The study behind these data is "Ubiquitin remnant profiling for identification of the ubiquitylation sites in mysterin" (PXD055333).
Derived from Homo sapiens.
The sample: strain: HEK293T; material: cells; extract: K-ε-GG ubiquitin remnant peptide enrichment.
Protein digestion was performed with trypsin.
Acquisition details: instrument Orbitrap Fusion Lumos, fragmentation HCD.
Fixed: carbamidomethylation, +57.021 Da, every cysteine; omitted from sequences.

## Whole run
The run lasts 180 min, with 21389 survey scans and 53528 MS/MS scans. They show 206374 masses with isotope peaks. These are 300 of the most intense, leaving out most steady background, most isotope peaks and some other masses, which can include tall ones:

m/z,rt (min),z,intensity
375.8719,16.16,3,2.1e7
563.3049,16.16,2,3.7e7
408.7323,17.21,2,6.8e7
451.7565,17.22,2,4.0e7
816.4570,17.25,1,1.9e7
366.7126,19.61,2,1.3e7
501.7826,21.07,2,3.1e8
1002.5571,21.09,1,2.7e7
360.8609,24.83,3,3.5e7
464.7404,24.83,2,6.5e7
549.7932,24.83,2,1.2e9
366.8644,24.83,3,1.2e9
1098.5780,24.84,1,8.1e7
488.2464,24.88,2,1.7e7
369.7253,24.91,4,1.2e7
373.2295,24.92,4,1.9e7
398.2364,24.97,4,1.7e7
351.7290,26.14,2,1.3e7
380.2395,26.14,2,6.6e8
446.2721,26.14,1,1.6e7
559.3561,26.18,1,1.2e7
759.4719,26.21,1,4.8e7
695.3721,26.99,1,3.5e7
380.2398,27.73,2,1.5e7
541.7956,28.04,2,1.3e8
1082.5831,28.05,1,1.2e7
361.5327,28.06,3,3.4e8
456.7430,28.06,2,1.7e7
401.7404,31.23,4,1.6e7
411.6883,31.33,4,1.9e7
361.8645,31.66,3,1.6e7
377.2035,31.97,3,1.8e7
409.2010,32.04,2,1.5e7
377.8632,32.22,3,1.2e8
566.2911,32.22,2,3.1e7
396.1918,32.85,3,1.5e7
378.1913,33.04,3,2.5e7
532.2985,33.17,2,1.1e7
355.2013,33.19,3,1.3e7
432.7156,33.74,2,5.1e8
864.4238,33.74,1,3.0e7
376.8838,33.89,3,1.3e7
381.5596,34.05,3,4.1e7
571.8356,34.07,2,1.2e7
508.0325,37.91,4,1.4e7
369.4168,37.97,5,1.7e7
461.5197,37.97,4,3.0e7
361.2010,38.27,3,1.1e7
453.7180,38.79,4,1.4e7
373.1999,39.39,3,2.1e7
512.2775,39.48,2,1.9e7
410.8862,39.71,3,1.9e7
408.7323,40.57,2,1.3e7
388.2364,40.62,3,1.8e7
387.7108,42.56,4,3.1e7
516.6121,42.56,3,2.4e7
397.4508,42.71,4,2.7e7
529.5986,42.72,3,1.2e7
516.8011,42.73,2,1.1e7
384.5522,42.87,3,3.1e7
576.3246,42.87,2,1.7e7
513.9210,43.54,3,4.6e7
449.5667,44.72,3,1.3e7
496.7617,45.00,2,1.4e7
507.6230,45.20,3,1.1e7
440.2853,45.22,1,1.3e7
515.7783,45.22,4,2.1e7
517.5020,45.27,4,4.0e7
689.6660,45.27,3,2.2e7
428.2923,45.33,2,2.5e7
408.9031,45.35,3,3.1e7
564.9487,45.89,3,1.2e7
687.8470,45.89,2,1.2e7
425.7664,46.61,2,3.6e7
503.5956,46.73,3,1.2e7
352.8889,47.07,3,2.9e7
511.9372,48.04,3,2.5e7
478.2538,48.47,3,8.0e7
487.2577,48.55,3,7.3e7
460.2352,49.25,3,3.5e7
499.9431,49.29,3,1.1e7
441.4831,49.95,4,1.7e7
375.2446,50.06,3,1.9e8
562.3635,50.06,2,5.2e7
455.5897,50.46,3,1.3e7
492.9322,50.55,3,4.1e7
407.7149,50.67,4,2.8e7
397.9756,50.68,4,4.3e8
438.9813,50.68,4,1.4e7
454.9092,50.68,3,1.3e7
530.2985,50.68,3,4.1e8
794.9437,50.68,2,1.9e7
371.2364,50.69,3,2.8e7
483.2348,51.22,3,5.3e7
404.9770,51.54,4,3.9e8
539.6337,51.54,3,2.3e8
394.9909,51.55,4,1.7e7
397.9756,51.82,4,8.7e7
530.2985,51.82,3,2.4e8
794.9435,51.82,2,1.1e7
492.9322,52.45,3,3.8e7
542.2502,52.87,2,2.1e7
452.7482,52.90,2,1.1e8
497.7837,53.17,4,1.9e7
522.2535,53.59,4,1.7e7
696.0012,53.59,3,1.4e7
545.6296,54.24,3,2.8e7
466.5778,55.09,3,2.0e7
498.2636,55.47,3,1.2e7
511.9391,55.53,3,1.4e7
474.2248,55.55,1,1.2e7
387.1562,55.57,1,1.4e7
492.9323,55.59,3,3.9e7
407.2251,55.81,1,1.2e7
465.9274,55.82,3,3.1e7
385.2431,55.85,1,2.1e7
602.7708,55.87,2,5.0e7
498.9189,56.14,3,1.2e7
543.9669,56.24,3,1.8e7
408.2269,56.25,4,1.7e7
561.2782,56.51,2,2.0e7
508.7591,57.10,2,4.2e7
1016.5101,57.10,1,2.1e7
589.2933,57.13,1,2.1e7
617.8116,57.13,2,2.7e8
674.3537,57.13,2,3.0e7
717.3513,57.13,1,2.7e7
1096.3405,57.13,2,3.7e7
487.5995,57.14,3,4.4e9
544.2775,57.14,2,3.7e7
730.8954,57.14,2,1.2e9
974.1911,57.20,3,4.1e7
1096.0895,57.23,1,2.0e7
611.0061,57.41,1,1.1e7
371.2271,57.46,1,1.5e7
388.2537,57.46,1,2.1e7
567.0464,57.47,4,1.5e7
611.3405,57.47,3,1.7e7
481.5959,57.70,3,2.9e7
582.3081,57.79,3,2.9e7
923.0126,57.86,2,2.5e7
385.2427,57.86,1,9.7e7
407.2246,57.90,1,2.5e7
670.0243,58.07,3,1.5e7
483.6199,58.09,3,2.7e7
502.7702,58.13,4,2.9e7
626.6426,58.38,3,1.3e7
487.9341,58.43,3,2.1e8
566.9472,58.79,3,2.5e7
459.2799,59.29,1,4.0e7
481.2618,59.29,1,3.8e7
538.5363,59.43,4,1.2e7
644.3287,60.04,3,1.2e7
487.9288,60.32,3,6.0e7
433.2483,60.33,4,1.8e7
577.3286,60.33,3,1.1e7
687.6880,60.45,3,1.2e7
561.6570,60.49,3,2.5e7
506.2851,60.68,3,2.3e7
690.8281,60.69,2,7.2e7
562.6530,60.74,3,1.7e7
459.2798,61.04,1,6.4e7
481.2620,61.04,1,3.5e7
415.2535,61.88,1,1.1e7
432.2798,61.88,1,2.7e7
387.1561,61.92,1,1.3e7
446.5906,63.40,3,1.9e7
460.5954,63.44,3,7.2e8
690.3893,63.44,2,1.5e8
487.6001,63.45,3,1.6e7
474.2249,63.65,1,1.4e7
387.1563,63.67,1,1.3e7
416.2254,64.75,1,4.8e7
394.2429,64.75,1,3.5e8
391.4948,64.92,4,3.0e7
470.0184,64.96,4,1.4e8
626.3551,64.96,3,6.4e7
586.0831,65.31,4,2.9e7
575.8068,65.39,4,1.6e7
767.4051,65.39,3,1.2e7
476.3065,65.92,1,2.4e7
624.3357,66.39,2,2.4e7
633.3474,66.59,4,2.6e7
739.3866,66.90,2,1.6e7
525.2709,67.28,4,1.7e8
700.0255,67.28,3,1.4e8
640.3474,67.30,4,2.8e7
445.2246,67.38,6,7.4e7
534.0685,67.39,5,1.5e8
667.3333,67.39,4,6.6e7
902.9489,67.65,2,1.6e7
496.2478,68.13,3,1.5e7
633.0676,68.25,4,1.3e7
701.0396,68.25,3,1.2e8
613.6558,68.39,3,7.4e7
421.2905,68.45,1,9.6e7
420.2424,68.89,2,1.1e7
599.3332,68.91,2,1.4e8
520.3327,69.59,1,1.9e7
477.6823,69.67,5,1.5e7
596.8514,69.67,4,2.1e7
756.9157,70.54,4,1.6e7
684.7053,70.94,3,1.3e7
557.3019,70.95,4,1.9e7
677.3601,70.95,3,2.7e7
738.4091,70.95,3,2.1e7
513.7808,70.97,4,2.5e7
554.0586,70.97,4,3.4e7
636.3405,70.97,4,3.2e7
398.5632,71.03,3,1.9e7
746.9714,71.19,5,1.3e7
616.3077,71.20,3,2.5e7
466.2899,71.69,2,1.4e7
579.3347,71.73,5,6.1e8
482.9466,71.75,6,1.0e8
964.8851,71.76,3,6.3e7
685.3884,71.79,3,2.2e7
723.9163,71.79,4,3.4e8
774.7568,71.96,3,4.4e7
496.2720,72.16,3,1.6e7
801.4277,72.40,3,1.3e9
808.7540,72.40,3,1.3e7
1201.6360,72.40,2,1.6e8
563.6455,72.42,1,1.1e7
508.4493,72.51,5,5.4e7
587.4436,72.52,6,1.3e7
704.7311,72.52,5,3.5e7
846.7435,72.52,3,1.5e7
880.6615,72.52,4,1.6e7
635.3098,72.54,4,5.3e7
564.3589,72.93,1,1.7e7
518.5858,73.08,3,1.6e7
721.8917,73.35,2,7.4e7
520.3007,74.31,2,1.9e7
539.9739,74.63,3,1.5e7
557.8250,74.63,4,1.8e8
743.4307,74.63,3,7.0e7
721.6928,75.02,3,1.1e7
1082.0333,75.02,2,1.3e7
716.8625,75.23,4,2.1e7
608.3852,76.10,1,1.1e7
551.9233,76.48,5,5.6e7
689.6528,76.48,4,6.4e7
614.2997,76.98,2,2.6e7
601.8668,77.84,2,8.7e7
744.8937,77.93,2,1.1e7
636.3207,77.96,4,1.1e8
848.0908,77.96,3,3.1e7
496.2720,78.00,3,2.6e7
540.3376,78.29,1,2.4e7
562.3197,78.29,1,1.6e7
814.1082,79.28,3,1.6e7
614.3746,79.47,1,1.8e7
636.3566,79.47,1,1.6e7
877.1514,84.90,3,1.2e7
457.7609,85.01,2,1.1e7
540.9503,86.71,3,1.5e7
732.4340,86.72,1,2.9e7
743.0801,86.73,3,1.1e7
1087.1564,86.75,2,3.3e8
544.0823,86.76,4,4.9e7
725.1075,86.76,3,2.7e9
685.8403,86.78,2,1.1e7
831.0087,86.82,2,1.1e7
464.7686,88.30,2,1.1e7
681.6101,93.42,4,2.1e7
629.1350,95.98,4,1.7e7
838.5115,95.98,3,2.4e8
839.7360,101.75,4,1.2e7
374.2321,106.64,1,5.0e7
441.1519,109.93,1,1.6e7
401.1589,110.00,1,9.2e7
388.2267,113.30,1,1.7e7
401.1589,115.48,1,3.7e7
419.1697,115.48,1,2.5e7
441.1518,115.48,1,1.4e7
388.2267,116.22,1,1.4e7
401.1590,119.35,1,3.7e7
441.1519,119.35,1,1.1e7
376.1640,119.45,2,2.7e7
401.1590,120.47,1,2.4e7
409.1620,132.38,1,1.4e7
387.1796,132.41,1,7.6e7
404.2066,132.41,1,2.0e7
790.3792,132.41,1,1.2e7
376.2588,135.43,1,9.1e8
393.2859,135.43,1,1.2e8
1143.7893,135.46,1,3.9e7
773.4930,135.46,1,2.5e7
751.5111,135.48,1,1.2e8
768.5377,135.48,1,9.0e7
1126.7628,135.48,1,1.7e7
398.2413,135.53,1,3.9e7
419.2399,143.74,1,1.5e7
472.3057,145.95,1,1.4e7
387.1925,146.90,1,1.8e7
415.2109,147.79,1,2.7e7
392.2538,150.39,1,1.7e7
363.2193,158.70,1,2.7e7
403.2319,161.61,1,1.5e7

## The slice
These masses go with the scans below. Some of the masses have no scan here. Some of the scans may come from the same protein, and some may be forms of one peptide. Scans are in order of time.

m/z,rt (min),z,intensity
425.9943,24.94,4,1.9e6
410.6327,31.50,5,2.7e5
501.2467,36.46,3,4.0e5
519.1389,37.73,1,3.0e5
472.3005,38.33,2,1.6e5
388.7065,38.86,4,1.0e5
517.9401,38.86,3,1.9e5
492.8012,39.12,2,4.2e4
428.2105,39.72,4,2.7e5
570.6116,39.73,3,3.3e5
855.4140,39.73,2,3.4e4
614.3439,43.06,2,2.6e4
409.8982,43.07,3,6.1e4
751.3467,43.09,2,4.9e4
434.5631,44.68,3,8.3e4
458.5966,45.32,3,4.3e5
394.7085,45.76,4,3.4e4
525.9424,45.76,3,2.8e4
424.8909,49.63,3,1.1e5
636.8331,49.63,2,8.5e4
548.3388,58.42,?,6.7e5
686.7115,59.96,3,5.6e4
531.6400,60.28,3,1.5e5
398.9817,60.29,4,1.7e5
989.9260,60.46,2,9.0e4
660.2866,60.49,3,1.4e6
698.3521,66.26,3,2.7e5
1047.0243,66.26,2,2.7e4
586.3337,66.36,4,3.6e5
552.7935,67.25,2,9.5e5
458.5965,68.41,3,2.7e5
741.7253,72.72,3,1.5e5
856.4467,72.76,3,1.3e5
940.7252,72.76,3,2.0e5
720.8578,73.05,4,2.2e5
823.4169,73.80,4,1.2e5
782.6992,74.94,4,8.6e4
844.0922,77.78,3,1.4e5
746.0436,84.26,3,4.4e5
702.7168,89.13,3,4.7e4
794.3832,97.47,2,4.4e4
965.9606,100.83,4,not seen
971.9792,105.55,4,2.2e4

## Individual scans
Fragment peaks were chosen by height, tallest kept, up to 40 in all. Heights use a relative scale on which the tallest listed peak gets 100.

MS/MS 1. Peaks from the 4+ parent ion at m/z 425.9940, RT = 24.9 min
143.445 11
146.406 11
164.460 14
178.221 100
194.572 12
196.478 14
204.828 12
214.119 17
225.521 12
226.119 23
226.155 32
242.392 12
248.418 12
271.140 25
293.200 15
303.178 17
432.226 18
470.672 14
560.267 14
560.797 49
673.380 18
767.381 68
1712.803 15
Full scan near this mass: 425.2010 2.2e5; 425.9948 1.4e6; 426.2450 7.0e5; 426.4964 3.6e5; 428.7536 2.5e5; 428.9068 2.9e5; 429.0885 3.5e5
Fragment matches: 303.178: y2, 432.226: y3, 767.381: y6, 560.797: y9^2
Best hit: IK[+114.0429]PKPQKPTHEQR (0.70); IKPK[+114.0429]PQKPTHEQR (0.20)

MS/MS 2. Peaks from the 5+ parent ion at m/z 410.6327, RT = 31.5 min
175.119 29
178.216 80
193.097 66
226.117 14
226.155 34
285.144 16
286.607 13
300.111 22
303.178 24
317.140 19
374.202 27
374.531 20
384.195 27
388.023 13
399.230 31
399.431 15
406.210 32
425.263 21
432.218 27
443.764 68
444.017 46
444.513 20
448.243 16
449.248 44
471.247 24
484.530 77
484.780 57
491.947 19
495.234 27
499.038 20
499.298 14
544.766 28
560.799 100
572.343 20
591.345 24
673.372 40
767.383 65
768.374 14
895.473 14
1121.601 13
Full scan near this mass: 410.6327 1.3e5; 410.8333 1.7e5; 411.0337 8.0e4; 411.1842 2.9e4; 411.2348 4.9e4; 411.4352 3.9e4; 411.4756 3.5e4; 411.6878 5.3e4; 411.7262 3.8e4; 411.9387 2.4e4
Fragment matches: 175.119: y1, 303.178: y2, 432.218: y3, 285.144: y4^2, 767.383: y6, 384.195: y6^2, 895.473: y7, 448.243: y7^2, 560.799: y9^2, 374.202: y9^3, 673.372: y11^2, 449.248: y11^3, 491.947: y12^3, 399.230: y15^5, 193.097: a2, 226.155: KP internal, 406.210: YK[+114.0429] internal, 399.431: y15^5 13C
Best hit: GYK[+114.0429]IKPKPQKPTHEQR (0.60); GYKIK[+114.0429]PKPQKPTHEQR (0.35)

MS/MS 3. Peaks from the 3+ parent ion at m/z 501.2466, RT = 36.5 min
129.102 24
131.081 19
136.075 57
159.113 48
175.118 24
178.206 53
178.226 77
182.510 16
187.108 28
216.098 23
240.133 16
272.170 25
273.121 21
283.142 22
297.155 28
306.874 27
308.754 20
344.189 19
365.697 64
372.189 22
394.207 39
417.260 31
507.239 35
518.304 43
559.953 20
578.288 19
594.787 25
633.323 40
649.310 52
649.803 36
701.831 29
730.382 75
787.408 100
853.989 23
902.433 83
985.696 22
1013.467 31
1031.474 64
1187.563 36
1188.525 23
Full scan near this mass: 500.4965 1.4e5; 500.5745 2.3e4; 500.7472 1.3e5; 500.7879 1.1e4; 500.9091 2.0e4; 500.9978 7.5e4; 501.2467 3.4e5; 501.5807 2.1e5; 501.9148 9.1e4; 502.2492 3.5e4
Fragment matches: 175.118: y1, 417.260: y2, 518.304: y3, 633.323: y4, 730.382: y5, 365.697: y5^2, 787.408: y6, 394.207: y6^2, 902.433: y7, 1031.474: y8, 1187.563: y10, 701.831: y12^2, 187.108: b2, 372.189: b4, 1013.467: y8-18, 507.239: y8-18^2, 649.310: y11-18^2, 649.803: y11-17^2, 297.155: b3-18, 159.113: a2, 216.098: SQ internal, 273.121: SQG internal
Best hit: VSQGVEDGPDTK[+114.0429]R (0.99)

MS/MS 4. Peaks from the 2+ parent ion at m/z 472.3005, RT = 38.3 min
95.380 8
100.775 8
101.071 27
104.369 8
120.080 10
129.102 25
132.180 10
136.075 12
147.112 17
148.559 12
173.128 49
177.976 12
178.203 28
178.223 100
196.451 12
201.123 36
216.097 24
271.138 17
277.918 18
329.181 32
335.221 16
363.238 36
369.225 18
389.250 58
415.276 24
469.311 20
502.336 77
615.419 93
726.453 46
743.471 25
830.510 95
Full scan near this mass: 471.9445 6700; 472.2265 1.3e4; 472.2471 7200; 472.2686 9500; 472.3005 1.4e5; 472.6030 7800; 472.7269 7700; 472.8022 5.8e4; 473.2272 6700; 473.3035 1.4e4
Fragment matches: 147.112: y1, 389.250: y2, 502.336: y3, 615.419: y4, 743.471: y5, 830.510: y6, 201.123: b2, 329.181: b3, 129.102: y1-18, 726.453: y5-17, 173.128: a2, 216.097: SQ internal, 469.311: LLK[+114.0429] internal, 101.071: immonium Q
Best hit: LSQLLK[+114.0429]K (0.75); LSQILK[+114.0429]K (0.20)

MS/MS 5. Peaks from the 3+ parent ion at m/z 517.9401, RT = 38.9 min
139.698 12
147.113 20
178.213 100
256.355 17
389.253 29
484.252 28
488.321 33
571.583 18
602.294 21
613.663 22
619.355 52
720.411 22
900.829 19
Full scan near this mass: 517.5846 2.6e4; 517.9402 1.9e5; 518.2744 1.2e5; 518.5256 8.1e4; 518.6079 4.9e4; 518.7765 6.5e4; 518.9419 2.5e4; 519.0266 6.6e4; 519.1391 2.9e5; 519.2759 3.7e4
Fragment matches: 147.113: y1, 389.253: y2, 488.321: y3, 720.411: y5
Best hit: AKLDSSETTMVK[+114.0429]K (0.85); none of these (0.15)

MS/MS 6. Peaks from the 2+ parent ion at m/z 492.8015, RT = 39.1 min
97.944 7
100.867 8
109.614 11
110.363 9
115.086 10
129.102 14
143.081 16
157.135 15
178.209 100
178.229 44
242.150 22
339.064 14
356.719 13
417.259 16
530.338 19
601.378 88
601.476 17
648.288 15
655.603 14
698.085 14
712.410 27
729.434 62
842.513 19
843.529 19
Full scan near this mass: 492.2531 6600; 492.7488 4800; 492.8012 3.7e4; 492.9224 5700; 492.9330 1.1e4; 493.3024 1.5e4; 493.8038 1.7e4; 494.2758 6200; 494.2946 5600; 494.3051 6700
Fragment matches: 417.259: y2, 530.338: y3, 601.378: y4, 729.434: y5, 842.513: y6, 143.081: b2, 712.410: y5-17, 115.086: a2, 242.150: LQ internal
Best hit: AALQALK[+114.0429]R (0.99)

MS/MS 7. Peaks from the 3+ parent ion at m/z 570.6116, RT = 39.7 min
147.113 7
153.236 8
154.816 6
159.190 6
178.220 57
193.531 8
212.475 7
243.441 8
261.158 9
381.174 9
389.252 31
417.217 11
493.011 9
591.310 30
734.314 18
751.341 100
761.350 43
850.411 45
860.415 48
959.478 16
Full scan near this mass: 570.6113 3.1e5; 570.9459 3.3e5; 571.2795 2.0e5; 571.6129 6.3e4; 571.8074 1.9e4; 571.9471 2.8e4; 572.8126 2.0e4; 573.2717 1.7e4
Fragment matches: 147.113: y1, 389.252: y2, 591.310: y4, 751.341: y5, 850.411: y6, 761.350: b6, 381.174: b6^2, 860.415: b7, 959.478: b8, 734.314: y5-17
Best hit: TKIEECVVCSDK[+114.0429]K (0.95)

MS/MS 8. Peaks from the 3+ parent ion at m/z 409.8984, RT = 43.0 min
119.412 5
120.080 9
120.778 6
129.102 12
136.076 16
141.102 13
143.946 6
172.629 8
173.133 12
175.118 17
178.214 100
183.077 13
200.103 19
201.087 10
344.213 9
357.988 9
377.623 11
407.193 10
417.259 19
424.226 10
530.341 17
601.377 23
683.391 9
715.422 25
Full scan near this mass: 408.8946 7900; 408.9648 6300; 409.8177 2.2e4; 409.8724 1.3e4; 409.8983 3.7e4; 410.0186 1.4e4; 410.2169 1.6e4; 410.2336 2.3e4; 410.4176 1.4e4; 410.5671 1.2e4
Fragment matches: 175.118: y1, 417.259: y2, 530.341: y3, 601.377: y4, 715.422: y5, 200.103: b2, 183.077: b2-17
Best hit: AQAELNALK[+114.0429]R (0.99)

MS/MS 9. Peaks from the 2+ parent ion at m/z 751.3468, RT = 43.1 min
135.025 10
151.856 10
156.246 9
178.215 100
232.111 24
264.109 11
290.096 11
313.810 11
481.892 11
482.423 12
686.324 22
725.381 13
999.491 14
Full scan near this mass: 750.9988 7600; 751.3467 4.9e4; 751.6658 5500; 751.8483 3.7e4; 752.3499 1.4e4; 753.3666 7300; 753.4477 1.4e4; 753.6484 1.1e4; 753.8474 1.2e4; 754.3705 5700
Fragment matches: 686.324: y6, 999.491: y8, 232.111: a2
Best hit: CVQDAK[+114.0429]GGSFYR (0.60); none of these (0.40)

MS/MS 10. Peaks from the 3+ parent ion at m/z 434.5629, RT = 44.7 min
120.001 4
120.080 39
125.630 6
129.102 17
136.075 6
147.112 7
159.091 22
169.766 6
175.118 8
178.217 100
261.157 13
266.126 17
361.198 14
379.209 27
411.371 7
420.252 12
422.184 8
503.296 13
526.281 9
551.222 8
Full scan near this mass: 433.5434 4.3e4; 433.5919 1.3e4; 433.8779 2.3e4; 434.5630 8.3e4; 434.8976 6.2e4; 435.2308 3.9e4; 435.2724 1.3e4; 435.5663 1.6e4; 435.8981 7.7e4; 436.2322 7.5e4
Fragment matches: 147.112: y1, 261.157: y2, 503.296: y3, 266.126: b2, 379.209: b3, 526.281: b4, 129.102: y1-18, 361.198: b3-18, 120.080: immonium F, 159.091: immonium W
Best hit: HQIFSWK[+114.0429]NK (0.98)

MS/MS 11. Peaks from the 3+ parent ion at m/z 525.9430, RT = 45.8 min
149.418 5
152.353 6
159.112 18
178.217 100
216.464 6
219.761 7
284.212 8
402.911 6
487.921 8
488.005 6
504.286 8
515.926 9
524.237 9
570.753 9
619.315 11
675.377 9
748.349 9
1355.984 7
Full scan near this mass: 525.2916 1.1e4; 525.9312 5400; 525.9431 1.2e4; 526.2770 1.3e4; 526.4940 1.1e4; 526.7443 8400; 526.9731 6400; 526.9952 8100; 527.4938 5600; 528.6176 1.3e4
Fragment matches: 504.286: y3, 619.315: y4, 748.349: y5
Best hit: IKDIAWTEDSK[+114.0429]R (0.90)

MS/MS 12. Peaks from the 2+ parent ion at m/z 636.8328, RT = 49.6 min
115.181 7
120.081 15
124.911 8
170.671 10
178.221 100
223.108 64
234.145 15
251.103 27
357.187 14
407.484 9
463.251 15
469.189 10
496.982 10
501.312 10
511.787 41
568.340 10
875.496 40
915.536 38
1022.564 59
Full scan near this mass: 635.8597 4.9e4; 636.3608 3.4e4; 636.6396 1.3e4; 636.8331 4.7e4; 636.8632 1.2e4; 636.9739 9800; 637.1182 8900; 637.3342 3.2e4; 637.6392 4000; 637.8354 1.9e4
Fragment matches: 234.145: y2, 463.251: y4, 875.496: y7, 1022.564: y8, 511.787: y8^2, 251.103: b2, 223.108: a2, 120.081: immonium F
Best hit: SYFGK[+114.0429]LTQSK (0.90)

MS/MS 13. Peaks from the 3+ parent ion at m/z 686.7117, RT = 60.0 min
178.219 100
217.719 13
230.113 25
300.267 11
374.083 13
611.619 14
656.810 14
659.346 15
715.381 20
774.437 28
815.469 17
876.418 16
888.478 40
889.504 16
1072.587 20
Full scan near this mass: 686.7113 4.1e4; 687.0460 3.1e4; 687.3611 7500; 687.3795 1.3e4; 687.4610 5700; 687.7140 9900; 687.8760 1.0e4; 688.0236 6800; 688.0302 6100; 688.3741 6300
Fragment matches: 774.437: y7, 888.478: y8, 1072.587: y10, 230.113: b2
Best hit: TQTVSINK[+114.0429]AINTQEVAVK (0.60); none of these (0.40)

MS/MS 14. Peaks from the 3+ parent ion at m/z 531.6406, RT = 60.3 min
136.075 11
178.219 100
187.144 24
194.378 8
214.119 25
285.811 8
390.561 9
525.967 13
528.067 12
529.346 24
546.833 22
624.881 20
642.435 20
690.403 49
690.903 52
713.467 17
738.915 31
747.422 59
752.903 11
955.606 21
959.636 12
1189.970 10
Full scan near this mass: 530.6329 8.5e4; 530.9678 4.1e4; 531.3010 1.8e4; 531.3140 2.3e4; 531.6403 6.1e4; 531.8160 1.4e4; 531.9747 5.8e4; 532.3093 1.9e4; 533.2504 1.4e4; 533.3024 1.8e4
Fragment matches: 529.346: y4, 642.435: y5, 713.467: y6, 955.606: y7, 546.833: y8^2, 624.881: y10^2, 690.403: y11^2, 747.422: y12^2, 214.119: b2, 738.915: y12-17^2, 525.967: prec-17^3, 690.903: y11^2 13C
Best hit: VNMGVHK[+114.0429]ALQILR (0.99)

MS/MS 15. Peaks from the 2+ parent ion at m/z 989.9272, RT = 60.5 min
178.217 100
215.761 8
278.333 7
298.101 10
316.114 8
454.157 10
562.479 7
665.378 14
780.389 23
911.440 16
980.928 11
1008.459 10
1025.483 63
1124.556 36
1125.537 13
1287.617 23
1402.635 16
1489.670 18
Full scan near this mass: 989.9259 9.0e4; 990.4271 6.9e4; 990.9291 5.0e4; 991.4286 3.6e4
Fragment matches: 665.378: y4, 780.389: y5, 911.440: y6, 1025.483: y7, 1124.556: y8, 1287.617: y9, 1402.635: y10, 1489.670: y11, 316.114: b3, 1008.459: y7-17, 298.101: b3-18, 980.928: prec-18^2
Best hit: EADSSSDYVNMDFTK[+114.0429]R (0.99)

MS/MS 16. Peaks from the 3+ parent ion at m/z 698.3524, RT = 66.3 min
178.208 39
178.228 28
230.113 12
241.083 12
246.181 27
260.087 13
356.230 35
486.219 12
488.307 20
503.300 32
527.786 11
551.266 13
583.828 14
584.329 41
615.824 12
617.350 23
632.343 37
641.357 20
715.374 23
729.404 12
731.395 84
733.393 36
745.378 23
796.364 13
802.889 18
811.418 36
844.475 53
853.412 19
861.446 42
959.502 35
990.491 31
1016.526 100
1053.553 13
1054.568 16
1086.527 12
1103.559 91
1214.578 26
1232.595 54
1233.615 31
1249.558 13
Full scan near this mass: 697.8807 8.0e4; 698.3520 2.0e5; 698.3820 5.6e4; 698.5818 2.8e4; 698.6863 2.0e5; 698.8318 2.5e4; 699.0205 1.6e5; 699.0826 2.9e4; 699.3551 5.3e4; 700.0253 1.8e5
Fragment matches: 246.181: y2, 488.307: y4, 617.350: y5, 731.395: y6, 844.475: y7, 959.502: y8, 1016.526: y9, 1103.559: y10, 1232.595: y11, 356.230: b2, 503.300: b3, 632.343: b4, 733.393: b5, 861.446: b6, 990.491: b7, 1249.558: b10, 1086.527: y10-17, 1214.578: y11-18, 715.374: b5-18, 230.113: TQ internal, 260.087: SGD internal, 486.219: LNEE internal
Best hit: K[+114.0429]LFETQESGDLNEELVK (0.99)

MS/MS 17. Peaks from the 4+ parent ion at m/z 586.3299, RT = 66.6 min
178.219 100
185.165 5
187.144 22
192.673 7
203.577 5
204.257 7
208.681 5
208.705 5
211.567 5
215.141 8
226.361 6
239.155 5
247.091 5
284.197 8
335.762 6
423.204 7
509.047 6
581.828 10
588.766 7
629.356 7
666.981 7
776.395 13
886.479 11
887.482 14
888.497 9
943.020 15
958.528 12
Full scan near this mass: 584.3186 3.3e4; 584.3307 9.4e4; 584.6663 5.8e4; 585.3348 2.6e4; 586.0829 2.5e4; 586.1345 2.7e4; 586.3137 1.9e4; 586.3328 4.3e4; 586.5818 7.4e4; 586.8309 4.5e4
Fragment matches: no assignments
Best hit: not identified

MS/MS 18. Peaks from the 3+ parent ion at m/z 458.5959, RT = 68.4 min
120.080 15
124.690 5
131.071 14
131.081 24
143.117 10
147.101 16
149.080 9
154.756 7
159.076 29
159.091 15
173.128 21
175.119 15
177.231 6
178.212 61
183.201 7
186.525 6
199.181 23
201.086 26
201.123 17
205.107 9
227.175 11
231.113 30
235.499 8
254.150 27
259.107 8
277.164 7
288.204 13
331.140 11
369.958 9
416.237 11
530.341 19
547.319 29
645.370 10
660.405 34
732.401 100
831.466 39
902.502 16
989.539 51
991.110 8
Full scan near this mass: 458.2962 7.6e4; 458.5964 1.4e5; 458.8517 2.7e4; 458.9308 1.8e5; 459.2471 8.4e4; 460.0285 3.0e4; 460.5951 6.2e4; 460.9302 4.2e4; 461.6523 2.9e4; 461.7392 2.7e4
Fragment matches: 175.119: y1, 288.204: y2, 530.341: y3, 645.370: y4, 732.401: y5, 831.466: y6, 416.237: y6^2, 902.502: y7, 989.539: y8, 159.076: b2, 254.150: b3-18, 131.081: a2, 173.128: SL-28 internal, 199.181: LI-28 internal, 201.123: SL internal, 227.175: LI internal
Best hit: ASLISAVSDK[+114.0429]LR (0.99)

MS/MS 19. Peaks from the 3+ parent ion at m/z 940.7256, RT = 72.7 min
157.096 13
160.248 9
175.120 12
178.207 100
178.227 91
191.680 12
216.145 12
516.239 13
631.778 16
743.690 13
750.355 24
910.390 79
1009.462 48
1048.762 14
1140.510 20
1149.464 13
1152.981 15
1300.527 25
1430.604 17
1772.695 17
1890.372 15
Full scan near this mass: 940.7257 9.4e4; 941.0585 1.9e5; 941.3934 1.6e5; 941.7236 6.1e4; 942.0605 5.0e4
Fragment matches: 175.120: y1, 750.355: y5, 910.390: y6, 1009.462: y7, 1140.510: y8, 1300.527: y9, 1152.981: y18^2, 516.239: b5, 1149.464: b11, 157.096: a2
Best hit: SPSMISNDSETLEECMVCSDMK[+114.0429]R (0.90)

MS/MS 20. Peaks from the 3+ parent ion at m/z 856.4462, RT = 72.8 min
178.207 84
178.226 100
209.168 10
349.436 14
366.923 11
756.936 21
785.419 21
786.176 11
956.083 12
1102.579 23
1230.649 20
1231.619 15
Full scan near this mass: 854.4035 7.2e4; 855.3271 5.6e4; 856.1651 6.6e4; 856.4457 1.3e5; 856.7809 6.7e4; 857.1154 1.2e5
Fragment matches: 1102.579: y8, 1230.649: y9, 785.419: y12^2
Best hit: ALVGLVNDESPEIQAQCNK[+114.0429]VLR (0.60); none of these (0.40)

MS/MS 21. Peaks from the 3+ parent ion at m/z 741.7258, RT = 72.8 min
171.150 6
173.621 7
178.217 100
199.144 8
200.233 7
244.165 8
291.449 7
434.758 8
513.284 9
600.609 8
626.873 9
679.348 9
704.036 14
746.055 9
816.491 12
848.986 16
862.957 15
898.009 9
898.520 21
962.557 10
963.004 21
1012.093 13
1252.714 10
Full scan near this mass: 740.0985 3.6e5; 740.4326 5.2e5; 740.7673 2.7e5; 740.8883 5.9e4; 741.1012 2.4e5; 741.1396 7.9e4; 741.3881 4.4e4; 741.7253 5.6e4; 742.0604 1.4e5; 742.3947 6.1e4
Fragment matches: 816.491: y7, 1252.714: y11, 862.957: y14^2, 963.004: y16^2
Best hit: LGQAEK[+114.0429]TELDAHLENLLSK (0.60); none of these (0.40)

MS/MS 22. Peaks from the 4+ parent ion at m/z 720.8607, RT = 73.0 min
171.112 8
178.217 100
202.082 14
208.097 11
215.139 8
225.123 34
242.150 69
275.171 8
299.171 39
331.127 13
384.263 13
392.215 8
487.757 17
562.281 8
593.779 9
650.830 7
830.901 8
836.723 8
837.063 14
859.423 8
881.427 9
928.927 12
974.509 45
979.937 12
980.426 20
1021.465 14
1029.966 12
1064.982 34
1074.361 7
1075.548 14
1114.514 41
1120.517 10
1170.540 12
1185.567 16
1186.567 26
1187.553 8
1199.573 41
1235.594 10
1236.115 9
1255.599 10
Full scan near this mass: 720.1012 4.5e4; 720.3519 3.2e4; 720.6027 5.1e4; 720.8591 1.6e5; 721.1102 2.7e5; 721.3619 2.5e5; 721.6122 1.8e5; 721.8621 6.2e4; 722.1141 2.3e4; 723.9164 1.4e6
Fragment matches: no assignments
Best hit: not identified

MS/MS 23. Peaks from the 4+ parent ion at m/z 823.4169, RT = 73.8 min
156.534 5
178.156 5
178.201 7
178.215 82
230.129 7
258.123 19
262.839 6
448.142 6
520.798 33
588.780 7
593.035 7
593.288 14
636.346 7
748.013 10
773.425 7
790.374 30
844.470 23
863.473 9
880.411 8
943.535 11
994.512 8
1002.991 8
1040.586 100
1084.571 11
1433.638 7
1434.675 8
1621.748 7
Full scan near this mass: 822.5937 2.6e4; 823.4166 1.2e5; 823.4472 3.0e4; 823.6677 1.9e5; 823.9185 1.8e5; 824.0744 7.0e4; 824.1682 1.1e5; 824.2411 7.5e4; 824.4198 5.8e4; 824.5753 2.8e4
Fragment matches: 773.425: y5, 844.470: y6, 943.535: y7, 1040.586: y8, 520.798: y8^2, 258.123: b2, 880.411: b16^2, 230.129: a2
Best hit: AWEGNYLASKPDTPQTSGTFVPVANELK[+114.0429]R (0.60); none of these (0.40)

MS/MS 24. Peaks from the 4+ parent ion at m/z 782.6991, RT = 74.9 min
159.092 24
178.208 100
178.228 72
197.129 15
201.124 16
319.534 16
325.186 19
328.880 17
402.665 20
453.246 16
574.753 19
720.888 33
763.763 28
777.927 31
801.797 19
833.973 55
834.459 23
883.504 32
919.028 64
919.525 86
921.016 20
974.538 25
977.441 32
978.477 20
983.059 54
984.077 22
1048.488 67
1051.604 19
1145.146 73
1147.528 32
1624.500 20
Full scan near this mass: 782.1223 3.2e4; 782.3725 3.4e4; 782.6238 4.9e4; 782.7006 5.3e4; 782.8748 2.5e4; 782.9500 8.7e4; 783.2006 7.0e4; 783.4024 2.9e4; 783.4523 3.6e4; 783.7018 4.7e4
Fragment matches: no assignments
Best hit: no confident match

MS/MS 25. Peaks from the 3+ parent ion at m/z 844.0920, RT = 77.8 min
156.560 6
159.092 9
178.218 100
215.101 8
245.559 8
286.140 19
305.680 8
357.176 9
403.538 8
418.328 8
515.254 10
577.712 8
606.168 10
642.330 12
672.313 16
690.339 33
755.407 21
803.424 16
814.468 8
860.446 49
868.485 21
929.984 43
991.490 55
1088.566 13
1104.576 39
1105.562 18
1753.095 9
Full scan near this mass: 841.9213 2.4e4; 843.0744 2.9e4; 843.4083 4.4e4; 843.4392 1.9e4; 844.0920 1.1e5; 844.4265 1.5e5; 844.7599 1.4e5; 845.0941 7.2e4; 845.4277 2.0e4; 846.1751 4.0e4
Fragment matches: 690.339: y7, 803.424: y8, 860.446: y9, 991.490: y10, 1104.576: y11, 929.984: y17^2, 215.101: b2, 286.140: b3, 357.176: b4, 755.407: PSK[+114.0429]NTL internal, 159.092: immonium W
Best hit: VDAAWEPSK[+114.0429]NTLIMGLGTQGAEK (0.90)

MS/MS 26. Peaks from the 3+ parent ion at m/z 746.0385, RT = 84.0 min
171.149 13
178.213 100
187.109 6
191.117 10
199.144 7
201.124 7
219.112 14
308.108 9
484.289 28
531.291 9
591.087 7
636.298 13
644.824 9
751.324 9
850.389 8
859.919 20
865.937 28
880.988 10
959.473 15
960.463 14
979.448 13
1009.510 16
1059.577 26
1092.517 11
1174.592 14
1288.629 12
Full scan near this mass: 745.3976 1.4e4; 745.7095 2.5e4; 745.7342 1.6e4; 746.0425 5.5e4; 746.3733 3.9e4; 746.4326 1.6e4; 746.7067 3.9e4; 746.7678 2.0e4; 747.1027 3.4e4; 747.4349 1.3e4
Fragment matches: 636.298: y5, 751.324: y6, 850.389: y7, 1092.517: y9, 865.937: y14^2, 199.144: b2, 171.149: a2
Best hit: VVFCPVK[+114.0429]EALEVDWSSEK (0.90)

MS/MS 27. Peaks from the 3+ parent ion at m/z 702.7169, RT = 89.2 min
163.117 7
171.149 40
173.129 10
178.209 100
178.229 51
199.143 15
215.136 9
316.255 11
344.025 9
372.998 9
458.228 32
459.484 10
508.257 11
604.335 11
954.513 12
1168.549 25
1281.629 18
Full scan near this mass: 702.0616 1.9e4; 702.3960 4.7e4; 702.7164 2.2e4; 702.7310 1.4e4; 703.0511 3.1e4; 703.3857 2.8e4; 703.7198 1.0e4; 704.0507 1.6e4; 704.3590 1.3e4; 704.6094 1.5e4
Fragment matches: 1168.549: y9, 1281.629: y10, 954.513: y16^2, 199.143: b2, 171.149: a2
Best hit: VVSIIAELLSTK[+114.0429]TDM[+15.9949]VEK (0.45); VVSIIAELLSTKTDM[+15.9949]VEK[+114.0429] (0.15); none of these (0.40)

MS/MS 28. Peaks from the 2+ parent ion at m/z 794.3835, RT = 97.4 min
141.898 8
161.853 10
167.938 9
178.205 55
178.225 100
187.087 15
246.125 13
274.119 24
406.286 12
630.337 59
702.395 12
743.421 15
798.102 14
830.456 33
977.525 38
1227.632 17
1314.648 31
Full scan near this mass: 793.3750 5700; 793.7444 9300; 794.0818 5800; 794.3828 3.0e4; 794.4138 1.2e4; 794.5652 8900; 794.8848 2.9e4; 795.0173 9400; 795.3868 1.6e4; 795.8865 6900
Fragment matches: 630.337: y5, 743.421: y6, 830.456: y7, 977.525: y8, 1314.648: y11, 274.119: b2, 246.125: a2
Best hit: SWSSYFSLPNPFR (0.99)

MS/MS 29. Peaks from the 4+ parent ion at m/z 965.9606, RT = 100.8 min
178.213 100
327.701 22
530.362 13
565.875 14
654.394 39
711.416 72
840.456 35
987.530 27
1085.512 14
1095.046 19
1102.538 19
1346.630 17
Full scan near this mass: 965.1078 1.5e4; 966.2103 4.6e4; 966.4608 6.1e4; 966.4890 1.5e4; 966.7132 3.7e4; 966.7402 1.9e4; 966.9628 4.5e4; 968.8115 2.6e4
Fragment matches: 654.394: y6, 327.701: y6^2, 711.416: y7, 840.456: y8, 987.530: y9
Best hit: ATNPLNK[+114.0429]ELDWASINGFCEQLNEDFEGPPLATR (0.60); none of these (0.40)

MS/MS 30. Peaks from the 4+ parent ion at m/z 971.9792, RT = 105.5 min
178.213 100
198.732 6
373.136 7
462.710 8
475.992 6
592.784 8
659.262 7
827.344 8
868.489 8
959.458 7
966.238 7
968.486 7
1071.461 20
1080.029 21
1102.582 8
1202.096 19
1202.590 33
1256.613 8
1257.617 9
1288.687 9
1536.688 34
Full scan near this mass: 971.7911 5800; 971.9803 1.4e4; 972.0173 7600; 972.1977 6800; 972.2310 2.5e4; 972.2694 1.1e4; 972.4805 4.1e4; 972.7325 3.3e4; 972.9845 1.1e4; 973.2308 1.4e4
Fragment matches: 1536.688: y14, 1080.029: y20^2, 1202.096: y22^2, 659.262: b8, 827.344: b10, 1071.461: b12, 1257.617: y23-17^2, 373.136: GAED internal, 1202.590: y22^2 13C
Best hit: TGGAEDGAPAPFIAVQPFPALLDLPMGSDAVK[+114.0429]ASCGSR (0.60); none of these (0.40)

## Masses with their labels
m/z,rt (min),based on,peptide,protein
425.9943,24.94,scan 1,IK[+114.0429]PKPQKPTHEQR (site uncertain),IRS4
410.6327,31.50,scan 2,GYK[+114.0429]IKPKPQKPTHEQR (site uncertain),IRS4
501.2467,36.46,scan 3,VSQGVEDGPDTK[+114.0429]R,SAE1
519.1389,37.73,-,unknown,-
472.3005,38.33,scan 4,LSQLLK[+114.0429]K (I or L uncertain),MIB1 (or a close relative)
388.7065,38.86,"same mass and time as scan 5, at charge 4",AKLDSSETTMVK[+114.0429]K,SAE1
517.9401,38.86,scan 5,AKLDSSETTMVK[+114.0429]K,SAE1
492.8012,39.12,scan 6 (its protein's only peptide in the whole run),AALQALK[+114.0429]R,CHMP4B (or a close relative) (rests on one peptide)
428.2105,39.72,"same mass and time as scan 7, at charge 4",TKIEECVVCSDK[+114.0429]K,MIB1
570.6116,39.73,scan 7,TKIEECVVCSDK[+114.0429]K,MIB1
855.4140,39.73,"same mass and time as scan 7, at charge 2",TKIEECVVCSDK[+114.0429]K,MIB1
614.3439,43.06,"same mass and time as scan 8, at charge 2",AQAELNALK[+114.0429]R,TSG101
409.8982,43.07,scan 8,AQAELNALK[+114.0429]R,TSG101
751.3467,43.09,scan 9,CVQDAK[+114.0429]GGSFYR (uncertain),"MIB1, if the peptide is right"
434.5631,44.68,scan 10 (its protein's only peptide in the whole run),HQIFSWK[+114.0429]NK,DDX60 (rests on one peptide)
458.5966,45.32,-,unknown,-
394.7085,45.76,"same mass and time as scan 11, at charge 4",IKDIAWTEDSK[+114.0429]R,WDR1
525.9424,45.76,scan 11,IKDIAWTEDSK[+114.0429]R,WDR1
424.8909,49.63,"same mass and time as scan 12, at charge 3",SYFGK[+114.0429]LTQSK,IRS4
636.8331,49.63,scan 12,SYFGK[+114.0429]LTQSK,IRS4
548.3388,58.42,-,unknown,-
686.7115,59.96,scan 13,TQTVSINK[+114.0429]AINTQEVAVK (uncertain),"HIP1, if the peptide is right"
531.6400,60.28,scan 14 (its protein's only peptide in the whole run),VNMGVHK[+114.0429]ALQILR,FAM91A1 (rests on one peptide)
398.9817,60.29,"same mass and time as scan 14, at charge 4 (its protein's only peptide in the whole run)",VNMGVHK[+114.0429]ALQILR,FAM91A1 (rests on one peptide)
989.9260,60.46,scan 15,EADSSSDYVNMDFTK[+114.0429]R,IRS4
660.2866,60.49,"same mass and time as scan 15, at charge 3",EADSSSDYVNMDFTK[+114.0429]R,IRS4
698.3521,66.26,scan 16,K[+114.0429]LFETQESGDLNEELVK,MIB1
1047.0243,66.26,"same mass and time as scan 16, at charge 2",K[+114.0429]LFETQESGDLNEELVK,MIB1
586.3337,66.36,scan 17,unknown,-
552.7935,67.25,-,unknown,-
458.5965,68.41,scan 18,ASLISAVSDK[+114.0429]LR,TSG101
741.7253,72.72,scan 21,LGQAEK[+114.0429]TELDAHLENLLSK (uncertain),"SH3GLB1, if the peptide is right"
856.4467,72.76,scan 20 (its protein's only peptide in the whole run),ALVGLVNDESPEIQAQCNK[+114.0429]VLR (uncertain),"TTI1, if the peptide is right (rests on one peptide)"
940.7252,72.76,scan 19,SPSMISNDSETLEECMVCSDMK[+114.0429]R,MIB1
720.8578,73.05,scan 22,unknown,-
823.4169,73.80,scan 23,AWEGNYLASKPDTPQTSGTFVPVANELK[+114.0429]R (uncertain),"MYO1D, if the peptide is right"
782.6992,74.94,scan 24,unknown,-
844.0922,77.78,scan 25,VDAAWEPSK[+114.0429]NTLIMGLGTQGAEK,MIB1
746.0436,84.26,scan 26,VVFCPVK[+114.0429]EALEVDWSSEK,SAE1
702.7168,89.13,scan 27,VVSIIAELLSTK[+114.0429]TDM[+15.9949]VEK (only a guess),"MYO1D, if the peptide is right"
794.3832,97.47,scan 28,SWSSYFSLPNPFR,IRS4
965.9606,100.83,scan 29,ATNPLNK[+114.0429]ELDWASINGFCEQLNEDFEGPPLATR (uncertain),"GGA1, if the peptide is right"
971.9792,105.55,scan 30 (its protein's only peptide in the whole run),TGGAEDGAPAPFIAVQPFPALLDLPMGSDAVK[+114.0429]ASCGSR (uncertain),"RCCD1, if the peptide is right (rests on one peptide)"

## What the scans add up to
- Scans 1, 2, 12, 15 and 28: 5 peptides of Insulin receptor substrate 4 (IRS4, O14654). These scans cover residues 614-623, 804-816 and 898-929 of its 1257 residues.
- Scans 3, 5 and 26: 3 peptides of SUMO-activating enzyme subunit 1 (SAE1, Q9UBE0). These scans cover residues 184-209 and 211-228 of its 346 residues.
- Scans 4, 7, 16, 19 and 25: 5 peptides of E3 ubiquitin-protein ligase MIB1 (MIB1, Q86YT6). These scans cover residues 415-437, 727-749, 805-827 and 861-873 of its 1006 residues. 1 of the peptides could also come from a close relative. Scan 9 may belong here too.
- Scans 8 and 18: 2 peptides of Tumor susceptibility gene 101 protein (TSG101, Q99816). These scans cover residues 228-239 and 249-258 of its 390 residues.